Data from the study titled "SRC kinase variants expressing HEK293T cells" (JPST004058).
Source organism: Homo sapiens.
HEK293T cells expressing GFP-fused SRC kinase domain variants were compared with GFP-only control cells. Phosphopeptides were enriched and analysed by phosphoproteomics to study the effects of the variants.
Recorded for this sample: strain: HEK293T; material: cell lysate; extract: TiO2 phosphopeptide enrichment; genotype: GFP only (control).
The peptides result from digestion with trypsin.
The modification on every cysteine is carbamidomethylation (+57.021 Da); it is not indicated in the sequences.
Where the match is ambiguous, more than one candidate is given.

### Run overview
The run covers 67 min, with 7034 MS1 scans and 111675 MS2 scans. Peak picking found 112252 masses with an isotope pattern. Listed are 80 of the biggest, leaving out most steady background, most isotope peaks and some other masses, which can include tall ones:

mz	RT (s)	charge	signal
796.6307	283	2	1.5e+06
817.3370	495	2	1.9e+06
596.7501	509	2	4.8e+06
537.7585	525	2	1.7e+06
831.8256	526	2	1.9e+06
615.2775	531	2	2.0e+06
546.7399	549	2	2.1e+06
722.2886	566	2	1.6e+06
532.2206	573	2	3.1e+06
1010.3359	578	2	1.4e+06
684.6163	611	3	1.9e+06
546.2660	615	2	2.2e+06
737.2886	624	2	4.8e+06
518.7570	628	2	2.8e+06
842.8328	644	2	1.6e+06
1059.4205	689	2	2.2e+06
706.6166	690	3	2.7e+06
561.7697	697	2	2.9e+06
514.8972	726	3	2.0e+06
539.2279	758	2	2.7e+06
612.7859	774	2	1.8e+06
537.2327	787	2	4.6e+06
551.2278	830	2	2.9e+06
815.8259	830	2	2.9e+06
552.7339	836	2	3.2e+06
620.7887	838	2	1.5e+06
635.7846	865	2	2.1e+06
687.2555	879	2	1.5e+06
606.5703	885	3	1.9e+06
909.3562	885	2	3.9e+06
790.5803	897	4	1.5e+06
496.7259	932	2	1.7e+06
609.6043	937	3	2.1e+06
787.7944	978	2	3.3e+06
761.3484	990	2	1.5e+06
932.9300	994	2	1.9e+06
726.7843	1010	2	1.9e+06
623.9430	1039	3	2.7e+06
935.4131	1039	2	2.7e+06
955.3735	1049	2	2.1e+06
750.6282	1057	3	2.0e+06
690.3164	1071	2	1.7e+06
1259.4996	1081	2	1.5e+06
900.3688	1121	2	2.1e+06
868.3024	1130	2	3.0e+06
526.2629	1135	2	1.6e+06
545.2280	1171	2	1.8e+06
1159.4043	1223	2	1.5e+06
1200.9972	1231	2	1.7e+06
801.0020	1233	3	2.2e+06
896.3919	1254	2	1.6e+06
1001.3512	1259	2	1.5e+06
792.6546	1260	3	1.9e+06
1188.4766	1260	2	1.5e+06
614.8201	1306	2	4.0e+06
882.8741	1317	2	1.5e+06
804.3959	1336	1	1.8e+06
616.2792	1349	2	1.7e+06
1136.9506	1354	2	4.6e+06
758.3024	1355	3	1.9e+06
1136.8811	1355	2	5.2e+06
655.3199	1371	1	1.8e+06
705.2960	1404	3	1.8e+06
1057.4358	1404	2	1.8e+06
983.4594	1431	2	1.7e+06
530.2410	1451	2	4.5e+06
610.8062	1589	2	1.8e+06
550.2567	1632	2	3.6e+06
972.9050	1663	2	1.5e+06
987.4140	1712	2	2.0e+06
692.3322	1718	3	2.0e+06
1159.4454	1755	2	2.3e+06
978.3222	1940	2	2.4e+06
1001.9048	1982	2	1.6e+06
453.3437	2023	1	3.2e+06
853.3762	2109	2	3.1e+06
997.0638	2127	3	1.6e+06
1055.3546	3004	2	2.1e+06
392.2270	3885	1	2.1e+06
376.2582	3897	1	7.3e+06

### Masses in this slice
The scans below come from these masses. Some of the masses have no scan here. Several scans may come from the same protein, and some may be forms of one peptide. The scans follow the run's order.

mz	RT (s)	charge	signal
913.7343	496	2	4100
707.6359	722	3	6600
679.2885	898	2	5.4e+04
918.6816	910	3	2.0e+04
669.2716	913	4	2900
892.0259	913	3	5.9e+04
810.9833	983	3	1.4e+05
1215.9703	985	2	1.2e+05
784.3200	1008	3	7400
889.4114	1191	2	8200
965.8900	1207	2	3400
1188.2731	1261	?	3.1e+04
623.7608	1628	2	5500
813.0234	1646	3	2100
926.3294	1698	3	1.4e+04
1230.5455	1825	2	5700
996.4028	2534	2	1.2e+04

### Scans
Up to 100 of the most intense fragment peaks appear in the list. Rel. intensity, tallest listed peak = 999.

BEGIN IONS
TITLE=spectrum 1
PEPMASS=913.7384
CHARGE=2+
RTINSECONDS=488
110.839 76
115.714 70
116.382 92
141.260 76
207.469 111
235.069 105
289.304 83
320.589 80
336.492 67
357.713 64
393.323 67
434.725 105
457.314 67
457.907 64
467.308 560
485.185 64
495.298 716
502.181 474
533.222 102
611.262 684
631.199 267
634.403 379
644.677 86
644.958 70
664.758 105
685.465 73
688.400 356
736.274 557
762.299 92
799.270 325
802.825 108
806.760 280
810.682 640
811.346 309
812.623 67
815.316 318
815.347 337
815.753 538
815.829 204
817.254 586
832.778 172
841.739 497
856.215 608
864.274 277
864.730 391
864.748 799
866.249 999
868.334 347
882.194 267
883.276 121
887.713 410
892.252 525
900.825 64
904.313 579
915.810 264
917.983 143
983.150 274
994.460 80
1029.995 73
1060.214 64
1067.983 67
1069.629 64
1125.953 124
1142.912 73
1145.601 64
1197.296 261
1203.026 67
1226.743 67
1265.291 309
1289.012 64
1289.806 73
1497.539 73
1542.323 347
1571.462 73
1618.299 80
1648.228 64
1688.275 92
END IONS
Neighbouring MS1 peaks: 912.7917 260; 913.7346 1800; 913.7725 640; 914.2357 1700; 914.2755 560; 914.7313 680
Assignments: -
Assignment: not identified

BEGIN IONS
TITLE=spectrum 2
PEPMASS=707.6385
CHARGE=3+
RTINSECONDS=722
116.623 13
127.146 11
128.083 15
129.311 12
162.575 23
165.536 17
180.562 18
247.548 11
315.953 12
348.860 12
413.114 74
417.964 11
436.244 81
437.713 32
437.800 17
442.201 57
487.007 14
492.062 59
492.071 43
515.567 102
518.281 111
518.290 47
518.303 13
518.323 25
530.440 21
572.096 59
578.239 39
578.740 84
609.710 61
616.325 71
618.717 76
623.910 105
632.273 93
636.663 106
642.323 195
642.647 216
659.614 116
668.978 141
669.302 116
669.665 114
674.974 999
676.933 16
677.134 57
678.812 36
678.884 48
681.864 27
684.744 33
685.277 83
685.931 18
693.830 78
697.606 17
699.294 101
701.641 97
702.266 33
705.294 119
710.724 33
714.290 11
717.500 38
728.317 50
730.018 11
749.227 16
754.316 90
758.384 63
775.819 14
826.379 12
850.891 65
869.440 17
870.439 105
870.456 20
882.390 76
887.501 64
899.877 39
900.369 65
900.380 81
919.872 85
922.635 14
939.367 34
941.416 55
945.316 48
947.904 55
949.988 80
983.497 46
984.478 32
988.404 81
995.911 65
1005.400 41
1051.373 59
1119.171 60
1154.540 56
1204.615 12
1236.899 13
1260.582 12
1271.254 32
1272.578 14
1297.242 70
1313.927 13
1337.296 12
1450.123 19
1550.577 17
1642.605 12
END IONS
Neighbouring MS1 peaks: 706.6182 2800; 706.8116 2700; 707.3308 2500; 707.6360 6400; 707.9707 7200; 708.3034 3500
Assignments: y4 518.281, y5 685.277, y8 1051.373, b6 642.323, b8 869.440, b9 983.497, p-H3PO4³⁺ 674.974, p-H2O³⁺ 701.641
Assignment: VRPSSDLNNST[Phospho]GQS[Phospho]PHHK
P(correct): 70%
Other contenders: VRPSSDLNNS[Phospho]TGQS[Phospho]PHHK 20%

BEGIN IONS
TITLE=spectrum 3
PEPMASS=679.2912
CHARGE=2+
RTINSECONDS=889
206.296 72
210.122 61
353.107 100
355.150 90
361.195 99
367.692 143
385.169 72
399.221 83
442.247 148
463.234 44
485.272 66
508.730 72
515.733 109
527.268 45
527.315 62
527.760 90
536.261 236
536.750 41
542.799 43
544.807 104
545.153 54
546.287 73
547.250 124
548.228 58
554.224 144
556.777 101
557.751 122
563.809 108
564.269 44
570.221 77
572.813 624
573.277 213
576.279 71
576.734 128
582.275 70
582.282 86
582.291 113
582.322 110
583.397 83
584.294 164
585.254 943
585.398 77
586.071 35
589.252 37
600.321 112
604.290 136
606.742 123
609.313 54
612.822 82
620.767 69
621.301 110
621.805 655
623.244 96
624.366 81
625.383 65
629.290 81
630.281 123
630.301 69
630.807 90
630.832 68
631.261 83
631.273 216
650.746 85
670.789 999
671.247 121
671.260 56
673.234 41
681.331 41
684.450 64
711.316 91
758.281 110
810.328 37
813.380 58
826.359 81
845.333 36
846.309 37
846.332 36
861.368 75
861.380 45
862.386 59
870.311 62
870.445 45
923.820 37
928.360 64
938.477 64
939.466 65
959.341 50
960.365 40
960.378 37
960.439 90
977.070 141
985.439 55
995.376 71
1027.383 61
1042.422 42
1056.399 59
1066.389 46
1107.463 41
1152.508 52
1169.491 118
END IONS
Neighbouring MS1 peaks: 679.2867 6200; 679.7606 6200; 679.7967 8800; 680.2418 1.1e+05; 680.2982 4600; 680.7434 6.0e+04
Assignments: y6 671.247, y7 758.281, y11 1169.491, y11²⁺ 585.254, b4 399.221, y6-H3PO4 573.277, y9-H3PO4 861.380, y11-H3PO4²⁺ 536.261, y11-NH3²⁺ 576.734, b6-H2O 582.291, p-H3PO4²⁺ 630.301, p-H3PO4²⁺ isotope 630.807
Assignment: TSPLNSSGSS[Phospho]QGR
P(correct): 65%
Other contenders: TSPLNSSGS[Phospho]SQGR 25%

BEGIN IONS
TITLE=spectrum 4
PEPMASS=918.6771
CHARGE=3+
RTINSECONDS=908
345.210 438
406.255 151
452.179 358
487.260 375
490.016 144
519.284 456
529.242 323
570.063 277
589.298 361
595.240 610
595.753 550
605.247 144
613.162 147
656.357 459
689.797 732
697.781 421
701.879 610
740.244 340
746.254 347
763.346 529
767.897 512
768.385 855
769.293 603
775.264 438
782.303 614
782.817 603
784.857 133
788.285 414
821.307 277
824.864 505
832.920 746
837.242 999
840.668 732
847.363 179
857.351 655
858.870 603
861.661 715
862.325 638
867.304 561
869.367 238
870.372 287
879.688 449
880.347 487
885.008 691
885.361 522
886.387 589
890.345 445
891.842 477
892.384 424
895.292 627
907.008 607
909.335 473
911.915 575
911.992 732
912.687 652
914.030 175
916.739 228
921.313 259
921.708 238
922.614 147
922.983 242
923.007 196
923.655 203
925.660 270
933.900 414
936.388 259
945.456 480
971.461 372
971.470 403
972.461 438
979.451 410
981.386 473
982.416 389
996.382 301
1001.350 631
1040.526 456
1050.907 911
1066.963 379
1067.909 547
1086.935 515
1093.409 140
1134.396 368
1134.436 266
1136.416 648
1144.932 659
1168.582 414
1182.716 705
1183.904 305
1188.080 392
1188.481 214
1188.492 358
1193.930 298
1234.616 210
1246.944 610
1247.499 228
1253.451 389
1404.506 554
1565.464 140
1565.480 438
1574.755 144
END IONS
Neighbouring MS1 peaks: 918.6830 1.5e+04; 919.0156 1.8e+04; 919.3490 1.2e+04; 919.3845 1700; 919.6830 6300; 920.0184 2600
Assignments: y4 519.284, y6 763.346, y7 892.384, y11²⁺ 697.781, y12²⁺ 788.285, y17²⁺ 1050.907, y18²⁺ 1134.396, y21³⁺ 861.661, b9 936.388, b15²⁺ 867.304, b21²⁺ 1246.944, y10-H2O 1247.499, p-H2O³⁺ 912.687
Assignment: NGSLDS[Phospho]PGKQDT[Phospho]EEDEEEDEKDK
P(correct): 70%
Other contenders: NGS[Phospho]LDSPGKQDT[Phospho]EEDEEEDEKDK 15%

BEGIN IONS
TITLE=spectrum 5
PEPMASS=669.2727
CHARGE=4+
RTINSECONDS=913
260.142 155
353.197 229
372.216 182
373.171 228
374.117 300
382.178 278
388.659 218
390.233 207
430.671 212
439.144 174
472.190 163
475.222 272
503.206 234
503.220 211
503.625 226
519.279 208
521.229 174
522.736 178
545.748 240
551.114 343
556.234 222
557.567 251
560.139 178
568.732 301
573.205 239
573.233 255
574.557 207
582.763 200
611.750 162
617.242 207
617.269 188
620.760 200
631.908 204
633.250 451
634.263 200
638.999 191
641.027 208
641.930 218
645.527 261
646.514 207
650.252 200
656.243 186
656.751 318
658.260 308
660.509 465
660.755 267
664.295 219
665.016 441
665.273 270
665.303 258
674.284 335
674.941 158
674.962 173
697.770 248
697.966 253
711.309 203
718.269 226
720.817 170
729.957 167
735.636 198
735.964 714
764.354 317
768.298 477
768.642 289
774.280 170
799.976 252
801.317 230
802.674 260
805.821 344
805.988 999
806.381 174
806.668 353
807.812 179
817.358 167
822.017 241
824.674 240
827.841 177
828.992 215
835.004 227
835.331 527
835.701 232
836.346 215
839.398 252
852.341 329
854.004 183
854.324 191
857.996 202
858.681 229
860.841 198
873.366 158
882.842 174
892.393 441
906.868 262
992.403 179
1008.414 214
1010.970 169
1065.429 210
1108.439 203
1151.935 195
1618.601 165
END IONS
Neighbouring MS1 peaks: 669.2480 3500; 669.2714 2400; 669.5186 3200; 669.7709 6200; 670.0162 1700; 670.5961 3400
Assignments: y3 390.233, y4 519.279, y4²⁺ 260.142, y6²⁺ 382.178, y7 892.393, y9²⁺ 568.732, y10²⁺ 633.250, y11²⁺ 697.770, y13²⁺ 805.821, y16³⁺ 641.930, y17³⁺ 674.284, y18³⁺ 729.957, y19²⁺ 1151.935, y19³⁺ 768.298, y20³⁺ 805.988, y21³⁺ 835.004, y22³⁺ 854.004, y5-NH3 617.269, y6-H2O²⁺ 373.171, y14-H2O²⁺ 860.841, b6-H3PO4 556.234, b14-H3PO4²⁺ 720.817, b16-H2O²⁺ 882.842, p-NH3⁴⁺ 665.016, internal EED 374.117, p-NH3⁴⁺ isotope 665.273, y21³⁺ isotope 835.331
Assignment: NGSLDS[Phospho]PGKQDTEEDEEEDEKDK
P(correct): 85%
Other contenders: NGS[Phospho]LDSPGKQDTEEDEEEDEKDK 10%

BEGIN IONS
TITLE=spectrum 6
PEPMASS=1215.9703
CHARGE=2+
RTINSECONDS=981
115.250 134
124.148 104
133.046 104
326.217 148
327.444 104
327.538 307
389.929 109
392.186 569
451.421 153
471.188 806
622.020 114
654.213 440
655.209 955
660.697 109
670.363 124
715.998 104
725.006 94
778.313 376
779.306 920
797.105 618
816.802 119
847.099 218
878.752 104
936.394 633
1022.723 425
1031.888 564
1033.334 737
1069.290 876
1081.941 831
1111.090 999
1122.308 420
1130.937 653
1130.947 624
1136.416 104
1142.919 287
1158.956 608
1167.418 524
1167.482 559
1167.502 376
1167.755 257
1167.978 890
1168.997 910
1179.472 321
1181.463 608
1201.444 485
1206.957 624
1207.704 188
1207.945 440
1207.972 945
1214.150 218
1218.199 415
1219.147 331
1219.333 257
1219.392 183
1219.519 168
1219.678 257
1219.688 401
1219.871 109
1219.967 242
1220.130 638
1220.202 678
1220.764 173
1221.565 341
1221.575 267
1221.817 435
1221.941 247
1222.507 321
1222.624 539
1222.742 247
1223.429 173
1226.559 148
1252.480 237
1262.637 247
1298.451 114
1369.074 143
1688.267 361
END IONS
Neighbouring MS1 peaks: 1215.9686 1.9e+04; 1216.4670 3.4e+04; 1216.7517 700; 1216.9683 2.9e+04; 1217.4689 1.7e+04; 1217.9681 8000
Assignments: y6 778.313, y10 1252.480, y20²⁺ 1158.956, b6 654.213, b9 936.394, b11 1179.472, b20²⁺ 1142.919, p-H2O²⁺ 1206.957
Assignment: NGSLDS[Phospho]PGKQDTEEDEEEDEK
P(correct): 50%
Other contenders: NGS[Phospho]LDSPGKQDTEEDEEEDEK 40%

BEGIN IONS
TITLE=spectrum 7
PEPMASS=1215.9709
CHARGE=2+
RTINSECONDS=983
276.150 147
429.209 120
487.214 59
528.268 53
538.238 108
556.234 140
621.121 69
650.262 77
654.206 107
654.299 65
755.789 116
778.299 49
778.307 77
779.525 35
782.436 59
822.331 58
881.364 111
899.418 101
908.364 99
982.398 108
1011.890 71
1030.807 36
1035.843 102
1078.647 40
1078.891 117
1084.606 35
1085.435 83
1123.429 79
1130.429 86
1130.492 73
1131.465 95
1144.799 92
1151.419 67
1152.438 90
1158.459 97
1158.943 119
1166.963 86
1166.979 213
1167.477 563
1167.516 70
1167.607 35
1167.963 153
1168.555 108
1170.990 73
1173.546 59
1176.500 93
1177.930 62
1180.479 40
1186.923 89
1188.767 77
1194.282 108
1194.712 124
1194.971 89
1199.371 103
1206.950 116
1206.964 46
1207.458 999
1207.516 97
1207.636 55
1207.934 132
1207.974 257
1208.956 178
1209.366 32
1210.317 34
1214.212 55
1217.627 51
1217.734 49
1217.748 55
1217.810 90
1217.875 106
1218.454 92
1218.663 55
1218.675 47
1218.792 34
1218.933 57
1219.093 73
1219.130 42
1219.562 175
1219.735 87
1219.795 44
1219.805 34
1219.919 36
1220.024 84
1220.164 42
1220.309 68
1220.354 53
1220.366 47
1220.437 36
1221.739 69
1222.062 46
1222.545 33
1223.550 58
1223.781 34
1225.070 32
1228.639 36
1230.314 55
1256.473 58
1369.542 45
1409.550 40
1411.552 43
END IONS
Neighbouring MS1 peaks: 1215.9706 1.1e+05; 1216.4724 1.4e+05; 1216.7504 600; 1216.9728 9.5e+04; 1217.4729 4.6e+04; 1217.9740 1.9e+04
Assignments: y6 778.307, y9 1151.419, y19²⁺ 1130.429, y20²⁺ 1158.943, b5 487.214, b6 654.206, b13 1409.550, b6-H3PO4 556.234, p-H3PO4²⁺ 1166.979, p-H2O²⁺ 1206.964, p-NH3²⁺ 1207.458, internal GKQD 429.209, p-H3PO4²⁺ isotope 1167.477
Assignment: NGSLDS[Phospho]PGKQDTEEDEEEDEK
P(correct): 85%

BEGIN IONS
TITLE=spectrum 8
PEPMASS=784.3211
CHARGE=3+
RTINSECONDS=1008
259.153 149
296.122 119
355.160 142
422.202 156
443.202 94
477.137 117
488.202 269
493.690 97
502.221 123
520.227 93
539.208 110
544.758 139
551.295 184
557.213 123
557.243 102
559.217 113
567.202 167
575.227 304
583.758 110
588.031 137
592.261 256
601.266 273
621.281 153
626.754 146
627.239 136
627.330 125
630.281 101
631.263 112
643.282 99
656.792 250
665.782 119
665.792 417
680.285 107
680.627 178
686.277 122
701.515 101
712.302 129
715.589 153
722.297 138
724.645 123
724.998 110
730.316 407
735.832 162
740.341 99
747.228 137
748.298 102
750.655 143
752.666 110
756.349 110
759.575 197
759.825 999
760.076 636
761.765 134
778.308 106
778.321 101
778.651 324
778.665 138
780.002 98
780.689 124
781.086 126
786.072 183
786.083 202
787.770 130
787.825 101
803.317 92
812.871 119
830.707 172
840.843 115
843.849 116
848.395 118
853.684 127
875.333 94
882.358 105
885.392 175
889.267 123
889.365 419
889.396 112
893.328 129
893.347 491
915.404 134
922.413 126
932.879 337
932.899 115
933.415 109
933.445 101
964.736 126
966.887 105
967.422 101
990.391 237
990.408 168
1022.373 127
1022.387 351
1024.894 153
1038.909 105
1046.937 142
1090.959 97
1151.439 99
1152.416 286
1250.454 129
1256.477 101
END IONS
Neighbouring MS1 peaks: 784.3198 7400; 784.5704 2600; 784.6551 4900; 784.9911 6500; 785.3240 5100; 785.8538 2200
Assignments: y4 520.227, y6 778.308, y7 893.328, y8 1022.373, y9 1151.439, y14²⁺ 840.843, y15²⁺ 889.365, y16²⁺ 932.879, y17²⁺ 990.391, y18²⁺ 1046.937, y4-H2O 502.221, y5-H2O 631.263, y7-H2O 875.333, y9-H2O²⁺ 567.202, y13-H2O²⁺ 803.317, b4-NH3 355.160, b6-NH3 557.213, b12-NH3²⁺ 592.261, b13-NH3²⁺ 656.792, p-H2O³⁺ 778.321, p-NH3³⁺ 778.651
Assignment: NGSLDSPGKQDTEEDEEEDEK
P(correct): 90%

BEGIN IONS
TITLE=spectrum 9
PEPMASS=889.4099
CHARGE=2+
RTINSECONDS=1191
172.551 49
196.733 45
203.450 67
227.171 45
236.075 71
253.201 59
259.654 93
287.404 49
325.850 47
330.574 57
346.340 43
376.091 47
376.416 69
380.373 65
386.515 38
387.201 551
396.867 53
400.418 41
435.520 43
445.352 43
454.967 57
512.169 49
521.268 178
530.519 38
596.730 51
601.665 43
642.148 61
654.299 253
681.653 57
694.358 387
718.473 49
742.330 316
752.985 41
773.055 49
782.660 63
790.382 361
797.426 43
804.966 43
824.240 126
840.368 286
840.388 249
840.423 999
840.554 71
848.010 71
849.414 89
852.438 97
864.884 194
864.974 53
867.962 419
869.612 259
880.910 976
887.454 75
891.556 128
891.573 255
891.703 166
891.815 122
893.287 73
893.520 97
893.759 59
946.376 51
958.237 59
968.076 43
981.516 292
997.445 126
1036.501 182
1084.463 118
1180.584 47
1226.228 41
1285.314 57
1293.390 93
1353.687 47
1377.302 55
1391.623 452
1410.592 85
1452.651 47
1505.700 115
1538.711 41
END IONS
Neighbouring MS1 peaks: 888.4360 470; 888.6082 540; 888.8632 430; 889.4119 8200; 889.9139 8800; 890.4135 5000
Assignments: y3 387.201, y9 997.445, y10 1084.463, b7 694.358, b10 981.516, b14 1391.623, b16-H3PO4 1505.700, p-H3PO4²⁺ 840.423, p-NH3²⁺ 880.910
Assignment: TPVASTHSISSAAT[Phospho]PDR
P(correct): 50%
Other contenders: TPVASTHSISS[Phospho]AATPDR 30%; TPVASTHSIS[Phospho]SAATPDR 5%

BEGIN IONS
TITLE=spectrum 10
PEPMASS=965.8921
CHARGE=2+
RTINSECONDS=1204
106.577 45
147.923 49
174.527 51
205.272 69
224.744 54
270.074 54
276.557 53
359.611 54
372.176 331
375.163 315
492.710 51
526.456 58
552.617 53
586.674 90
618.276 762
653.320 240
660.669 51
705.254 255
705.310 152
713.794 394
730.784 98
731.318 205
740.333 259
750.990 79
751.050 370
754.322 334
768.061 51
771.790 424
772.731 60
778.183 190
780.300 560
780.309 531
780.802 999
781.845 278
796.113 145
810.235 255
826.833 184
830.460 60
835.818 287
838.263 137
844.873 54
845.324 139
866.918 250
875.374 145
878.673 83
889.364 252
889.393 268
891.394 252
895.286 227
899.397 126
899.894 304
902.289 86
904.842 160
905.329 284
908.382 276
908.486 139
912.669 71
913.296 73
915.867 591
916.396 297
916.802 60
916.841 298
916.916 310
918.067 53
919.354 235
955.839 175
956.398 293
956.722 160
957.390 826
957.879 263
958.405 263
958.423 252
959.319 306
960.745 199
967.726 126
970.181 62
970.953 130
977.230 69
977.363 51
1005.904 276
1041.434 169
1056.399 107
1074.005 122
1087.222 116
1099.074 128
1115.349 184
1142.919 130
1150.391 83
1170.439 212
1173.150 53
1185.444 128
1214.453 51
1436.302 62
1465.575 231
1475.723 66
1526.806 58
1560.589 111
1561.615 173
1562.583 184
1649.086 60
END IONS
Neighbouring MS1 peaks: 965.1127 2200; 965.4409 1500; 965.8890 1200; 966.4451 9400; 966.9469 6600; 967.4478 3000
Assignments: y5 618.276, y6 705.310, y8 889.393, y9 1056.399, y10 1185.444, y13²⁺ 780.300, b3 372.176, b7 875.374, y9-H3PO4 958.423, y13-H3PO4²⁺ 731.318, y13-NH3²⁺ 771.790, y14-H2O²⁺ 835.818, b9-H3PO4 1041.434, p-H3PO4²⁺ 916.916, p-NH3²⁺ 957.390, internal PNY 375.163, y13²⁺ isotope 780.802
Assignment: EIEPNYES[Phospho]PSSNNQDK
P(correct): 90%

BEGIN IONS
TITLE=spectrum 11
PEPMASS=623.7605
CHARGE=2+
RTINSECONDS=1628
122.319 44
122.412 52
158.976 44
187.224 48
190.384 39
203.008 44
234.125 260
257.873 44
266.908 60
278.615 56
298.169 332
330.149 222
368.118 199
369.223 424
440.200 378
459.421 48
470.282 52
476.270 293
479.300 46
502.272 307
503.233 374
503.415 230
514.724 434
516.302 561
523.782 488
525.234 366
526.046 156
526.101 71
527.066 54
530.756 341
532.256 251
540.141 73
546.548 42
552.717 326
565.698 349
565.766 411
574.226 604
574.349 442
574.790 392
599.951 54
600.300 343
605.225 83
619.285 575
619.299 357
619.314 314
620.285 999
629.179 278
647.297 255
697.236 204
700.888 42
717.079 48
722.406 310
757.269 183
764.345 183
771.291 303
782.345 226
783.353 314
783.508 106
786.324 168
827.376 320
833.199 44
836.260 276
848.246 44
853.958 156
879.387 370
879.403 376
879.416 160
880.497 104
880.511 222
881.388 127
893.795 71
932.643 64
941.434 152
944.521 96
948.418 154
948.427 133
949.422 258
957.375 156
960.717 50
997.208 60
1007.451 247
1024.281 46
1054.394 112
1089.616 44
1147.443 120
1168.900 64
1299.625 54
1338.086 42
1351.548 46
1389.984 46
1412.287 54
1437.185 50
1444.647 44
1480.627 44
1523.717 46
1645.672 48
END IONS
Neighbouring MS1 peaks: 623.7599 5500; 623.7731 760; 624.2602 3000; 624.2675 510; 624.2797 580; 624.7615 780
Assignments: y4 619.285, y5 782.345, y6 879.403, y6²⁺ 440.200, y8 1147.443, y8²⁺ 574.226, b3 368.118, y5-H2O 764.345, y7-H3PO4 948.418, y8-H3PO4²⁺ 525.234, b8-H2O 1054.394
Assignment: VTS[Phospho]PYWEER
P(correct): 90%

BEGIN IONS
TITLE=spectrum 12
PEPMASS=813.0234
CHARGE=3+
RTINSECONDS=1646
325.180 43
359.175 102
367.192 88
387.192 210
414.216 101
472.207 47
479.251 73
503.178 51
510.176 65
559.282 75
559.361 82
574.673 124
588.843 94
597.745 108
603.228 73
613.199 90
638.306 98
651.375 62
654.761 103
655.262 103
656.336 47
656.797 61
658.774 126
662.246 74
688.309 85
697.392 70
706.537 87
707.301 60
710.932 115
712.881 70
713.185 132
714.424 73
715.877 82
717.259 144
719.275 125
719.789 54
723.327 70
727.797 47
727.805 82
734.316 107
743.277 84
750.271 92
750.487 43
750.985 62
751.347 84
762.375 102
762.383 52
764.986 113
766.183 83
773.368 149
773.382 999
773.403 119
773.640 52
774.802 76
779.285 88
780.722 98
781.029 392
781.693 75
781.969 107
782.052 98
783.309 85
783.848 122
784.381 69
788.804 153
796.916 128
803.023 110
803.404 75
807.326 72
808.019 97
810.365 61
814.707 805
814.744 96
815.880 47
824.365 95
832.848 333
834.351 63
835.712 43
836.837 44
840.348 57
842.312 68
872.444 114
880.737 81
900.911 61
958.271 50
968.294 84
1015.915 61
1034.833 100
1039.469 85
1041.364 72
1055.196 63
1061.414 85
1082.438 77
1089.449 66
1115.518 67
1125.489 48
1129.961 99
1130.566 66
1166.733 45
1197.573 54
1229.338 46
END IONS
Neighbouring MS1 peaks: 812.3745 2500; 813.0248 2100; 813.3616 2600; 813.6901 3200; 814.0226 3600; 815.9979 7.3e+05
Assignments: y7 773.382, y7²⁺ 387.192, y8 872.444, b4 510.176, b7 807.326, b12²⁺ 654.761, b13²⁺ 719.275, b14²⁺ 783.309, b15²⁺ 832.848, b14-H3PO4²⁺ 734.316, b14-NH3²⁺ 774.802, b15-H3PO4²⁺ 783.848, internal DEQV 472.207, b12²⁺ isotope 655.262
Assignment: S[Phospho]GERPVTAGEEDEQVPDSIDAR
P(correct): 80%
Other contenders: SGERPVT[Phospho]AGEEDEQVPDSIDAR 10%

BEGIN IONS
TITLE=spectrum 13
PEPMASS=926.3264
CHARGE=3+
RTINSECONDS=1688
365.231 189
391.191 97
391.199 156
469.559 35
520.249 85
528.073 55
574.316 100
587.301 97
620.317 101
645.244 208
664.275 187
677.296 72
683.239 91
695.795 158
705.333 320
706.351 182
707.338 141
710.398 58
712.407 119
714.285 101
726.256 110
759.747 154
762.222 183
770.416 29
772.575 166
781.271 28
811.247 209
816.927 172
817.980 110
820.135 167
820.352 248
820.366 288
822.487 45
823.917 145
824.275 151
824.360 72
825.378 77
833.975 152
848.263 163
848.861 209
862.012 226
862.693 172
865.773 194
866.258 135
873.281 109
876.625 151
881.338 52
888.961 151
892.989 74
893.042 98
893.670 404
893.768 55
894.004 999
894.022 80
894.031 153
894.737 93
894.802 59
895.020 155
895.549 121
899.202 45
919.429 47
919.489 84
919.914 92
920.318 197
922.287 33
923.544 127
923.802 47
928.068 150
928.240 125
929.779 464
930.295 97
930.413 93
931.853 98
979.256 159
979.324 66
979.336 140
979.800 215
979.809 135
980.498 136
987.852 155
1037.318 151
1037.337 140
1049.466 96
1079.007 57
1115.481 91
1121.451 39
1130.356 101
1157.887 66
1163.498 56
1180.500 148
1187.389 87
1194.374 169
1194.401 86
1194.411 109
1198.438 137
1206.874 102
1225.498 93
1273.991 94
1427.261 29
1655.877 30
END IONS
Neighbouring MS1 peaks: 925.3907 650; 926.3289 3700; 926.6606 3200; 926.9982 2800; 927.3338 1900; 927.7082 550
Assignments: y3 391.191, y5 705.333, y6 820.352, y7 919.429, y9 1163.498, y18²⁺ 1206.874, b3 365.231, b14²⁺ 929.779, b15²⁺ 979.324, y18-H3PO4²⁺ 1157.887, b16-H3PO4²⁺ 987.852, p-H3PO4³⁺ 893.670, p-H2O³⁺ 920.318, p-H3PO4³⁺ isotope 894.004
Assignment: KVHPYEDS[Phospho]DS[Phospho]S[Phospho]EDEVDWQDTR
P(correct): 50%
Other contenders: KVHPY[Phospho]EDSDS[Phospho]S[Phospho]EDEVDWQDTR 5%; KVHPY[Phospho]EDS[Phospho]DS[Phospho]SEDEVDWQDTR 5%; KVHPY[Phospho]EDS[Phospho]DSS[Phospho]EDEVDWQDTR 5%

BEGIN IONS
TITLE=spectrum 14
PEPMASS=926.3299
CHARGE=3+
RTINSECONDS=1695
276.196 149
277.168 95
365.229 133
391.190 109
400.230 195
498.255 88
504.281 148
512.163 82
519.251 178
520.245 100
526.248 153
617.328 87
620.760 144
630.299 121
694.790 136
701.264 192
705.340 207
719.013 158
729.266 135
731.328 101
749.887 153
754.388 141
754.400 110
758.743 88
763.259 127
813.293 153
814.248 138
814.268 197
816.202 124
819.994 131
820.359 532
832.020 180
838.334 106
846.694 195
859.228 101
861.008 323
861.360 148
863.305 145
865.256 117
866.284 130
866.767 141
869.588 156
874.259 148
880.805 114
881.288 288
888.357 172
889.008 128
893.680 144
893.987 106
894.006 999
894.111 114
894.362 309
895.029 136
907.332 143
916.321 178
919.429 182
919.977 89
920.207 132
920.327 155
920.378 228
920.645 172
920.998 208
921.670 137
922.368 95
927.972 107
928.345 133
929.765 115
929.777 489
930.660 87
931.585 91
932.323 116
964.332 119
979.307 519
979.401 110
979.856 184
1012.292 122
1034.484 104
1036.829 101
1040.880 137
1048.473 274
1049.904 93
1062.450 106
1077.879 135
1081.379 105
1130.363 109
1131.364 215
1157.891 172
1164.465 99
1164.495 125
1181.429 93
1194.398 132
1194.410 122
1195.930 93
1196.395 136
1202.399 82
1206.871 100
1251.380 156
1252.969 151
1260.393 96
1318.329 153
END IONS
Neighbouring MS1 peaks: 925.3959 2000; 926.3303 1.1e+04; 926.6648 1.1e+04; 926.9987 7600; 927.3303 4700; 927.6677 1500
Assignments: y3 391.190, y4 519.251, y5 705.340, y6 820.359, y7 919.429, y8 1048.473, y15²⁺ 1012.292, y18²⁺ 1206.871, b3 365.229, b6 754.388, b13²⁺ 865.256, b14²⁺ 929.777, b15²⁺ 979.307, b16²⁺ 1036.829, y18-H3PO4²⁺ 1157.891, b12-H3PO4²⁺ 758.743, b14-H3PO4²⁺ 880.805, b19-H3PO4²⁺ 1202.399, p-H3PO4³⁺ 893.680, p-H2O³⁺ 920.327, p-NH3³⁺ 920.645
Assignment: KVHPYEDS[Phospho]DS[Phospho]S[Phospho]EDEVDWQDTR
P(correct): 85%

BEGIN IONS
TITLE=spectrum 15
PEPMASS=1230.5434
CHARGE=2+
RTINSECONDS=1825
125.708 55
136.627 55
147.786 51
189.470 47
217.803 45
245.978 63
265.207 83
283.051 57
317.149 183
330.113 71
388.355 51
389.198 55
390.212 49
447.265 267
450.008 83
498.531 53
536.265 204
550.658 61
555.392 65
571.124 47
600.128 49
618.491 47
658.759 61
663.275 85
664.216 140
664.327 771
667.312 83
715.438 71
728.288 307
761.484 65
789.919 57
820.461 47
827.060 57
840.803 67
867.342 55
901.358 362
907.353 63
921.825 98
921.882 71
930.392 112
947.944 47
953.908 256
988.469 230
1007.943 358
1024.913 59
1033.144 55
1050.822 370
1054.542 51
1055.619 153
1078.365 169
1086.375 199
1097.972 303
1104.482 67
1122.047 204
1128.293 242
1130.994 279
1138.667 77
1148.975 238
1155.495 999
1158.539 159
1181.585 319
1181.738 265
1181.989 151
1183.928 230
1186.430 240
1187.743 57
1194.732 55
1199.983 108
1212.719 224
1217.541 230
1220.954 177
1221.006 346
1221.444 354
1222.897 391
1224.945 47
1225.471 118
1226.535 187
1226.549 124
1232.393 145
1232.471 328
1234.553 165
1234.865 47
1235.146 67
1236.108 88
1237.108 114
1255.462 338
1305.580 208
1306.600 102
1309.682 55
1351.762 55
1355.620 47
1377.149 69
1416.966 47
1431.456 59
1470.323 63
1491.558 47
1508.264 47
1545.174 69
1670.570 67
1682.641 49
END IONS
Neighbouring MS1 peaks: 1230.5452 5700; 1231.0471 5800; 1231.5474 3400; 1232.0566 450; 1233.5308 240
Assignments: y6 728.288, y8 930.392, y10 1155.495, y11 1226.535, b5 536.265, b6 664.327, b12 1234.553, b13 1305.580, y18-H2O²⁺ 953.908, b12-NH3 1217.541
Assignment: SLFTSQPSGEAEAPQTTDS[Phospho]PTTK
P(correct): 50%
Other contenders: SLFTSQPSGEAEAPQTTDSPTT[Phospho]K 20%; SLFTSQPSGEAEAPQTTDSPT[Phospho]TK 20%

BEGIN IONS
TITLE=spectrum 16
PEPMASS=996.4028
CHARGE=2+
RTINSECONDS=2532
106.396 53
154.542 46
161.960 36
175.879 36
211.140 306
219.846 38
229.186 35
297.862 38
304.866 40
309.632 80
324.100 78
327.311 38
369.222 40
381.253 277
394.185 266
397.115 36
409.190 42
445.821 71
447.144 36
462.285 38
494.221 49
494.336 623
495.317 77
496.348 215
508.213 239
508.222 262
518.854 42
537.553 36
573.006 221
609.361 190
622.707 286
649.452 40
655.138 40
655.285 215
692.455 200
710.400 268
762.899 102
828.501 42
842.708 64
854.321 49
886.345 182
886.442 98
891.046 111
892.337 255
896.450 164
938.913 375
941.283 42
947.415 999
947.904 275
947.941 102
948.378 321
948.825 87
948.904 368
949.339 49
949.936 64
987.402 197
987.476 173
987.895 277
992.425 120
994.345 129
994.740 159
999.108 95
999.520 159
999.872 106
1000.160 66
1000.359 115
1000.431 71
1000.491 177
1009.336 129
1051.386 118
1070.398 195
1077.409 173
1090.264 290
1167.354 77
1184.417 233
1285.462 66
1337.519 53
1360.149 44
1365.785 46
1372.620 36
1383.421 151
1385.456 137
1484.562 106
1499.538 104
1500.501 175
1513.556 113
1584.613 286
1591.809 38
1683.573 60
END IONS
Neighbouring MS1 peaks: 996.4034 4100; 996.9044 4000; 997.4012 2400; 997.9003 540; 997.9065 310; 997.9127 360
Assignments: y4 508.222, y5 655.285, y8 1000.359, y9 1167.354, y11 1383.421, b2 211.140, b4 381.253, b5 494.336, b6 609.361, b7 710.400, b9 992.425, b12 1337.519, b13 1484.562, y10-H3PO4 1184.417, y11-H3PO4 1285.462, y13-H3PO4 1513.556, y14-H3PO4 1584.613, p-H3PO4²⁺ 947.415, p-H2O²⁺ 987.402, p-NH3²⁺ 987.895
Assignment: PLVALDTDS[Phospho]DDDFDMSR
P(correct): 99%

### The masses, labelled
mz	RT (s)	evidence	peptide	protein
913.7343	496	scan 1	unknown	-
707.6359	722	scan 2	VRPSSDLNNST[Phospho]GQS[Phospho]PHHK (site uncertain)	MARK3
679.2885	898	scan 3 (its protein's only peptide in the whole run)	TSPLNSSGSS[Phospho]QGR (site uncertain)	PAPOLA (rests on one peptide)
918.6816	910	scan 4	NGSLDS[Phospho]PGKQDT[Phospho]EEDEEEDEKDK (site uncertain)	NUDC
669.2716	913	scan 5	NGSLDS[Phospho]PGKQDTEEDEEEDEKDK (site uncertain)	NUDC
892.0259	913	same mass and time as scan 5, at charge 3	NGSLDS[Phospho]PGKQDTEEDEEEDEKDK (site uncertain)	NUDC
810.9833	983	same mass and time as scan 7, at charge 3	NGSLDS[Phospho]PGKQDTEEDEEEDEK	NUDC
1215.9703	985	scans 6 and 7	NGSLDS[Phospho]PGKQDTEEDEEEDEK	NUDC
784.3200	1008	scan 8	NGSLDSPGKQDTEEDEEEDEK	NUDC
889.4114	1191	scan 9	TPVASTHSISSAAT[Phospho]PDR (site uncertain)	MARK3
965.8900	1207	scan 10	EIEPNYES[Phospho]PSSNNQDK	PEAK1
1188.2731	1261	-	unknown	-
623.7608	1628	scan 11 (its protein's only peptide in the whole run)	VTS[Phospho]PYWEER	CYLD (rests on one peptide)
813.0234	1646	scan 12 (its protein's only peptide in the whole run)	S[Phospho]GERPVTAGEEDEQVPDSIDAR (site uncertain)	CIAO2B (rests on one peptide)
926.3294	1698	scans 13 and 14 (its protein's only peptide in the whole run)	KVHPYEDS[Phospho]DS[Phospho]S[Phospho]EDEVDWQDTR	RIOK3 (rests on one peptide)
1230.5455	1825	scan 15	SLFTSQPSGEAEAPQTTDS[Phospho]PTTK (site uncertain)	PEAK1
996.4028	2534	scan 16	PLVALDTDS[Phospho]DDDFDMSR	FAM219A

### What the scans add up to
- Scans 2 and 9: 2 peptides of MAP/microtubule affinity-regulating kinase 3 (MARK3, P27448). These scans cover residues 387-404 and 536-552 of its 753 residues.
- Scans 4, 5, 6, 7 and 8: 2 peptides of Nuclear migration protein nudC (NUDC, Q9Y266). These scans cover residues 134-156 of its 331 residues.
- Scans 10 and 15: 2 peptides of Inactive tyrosine-protein kinase PEAK1 (PEAK1, Q9H792). These scans cover residues 382-397 and 819-841 of its 1746 residues.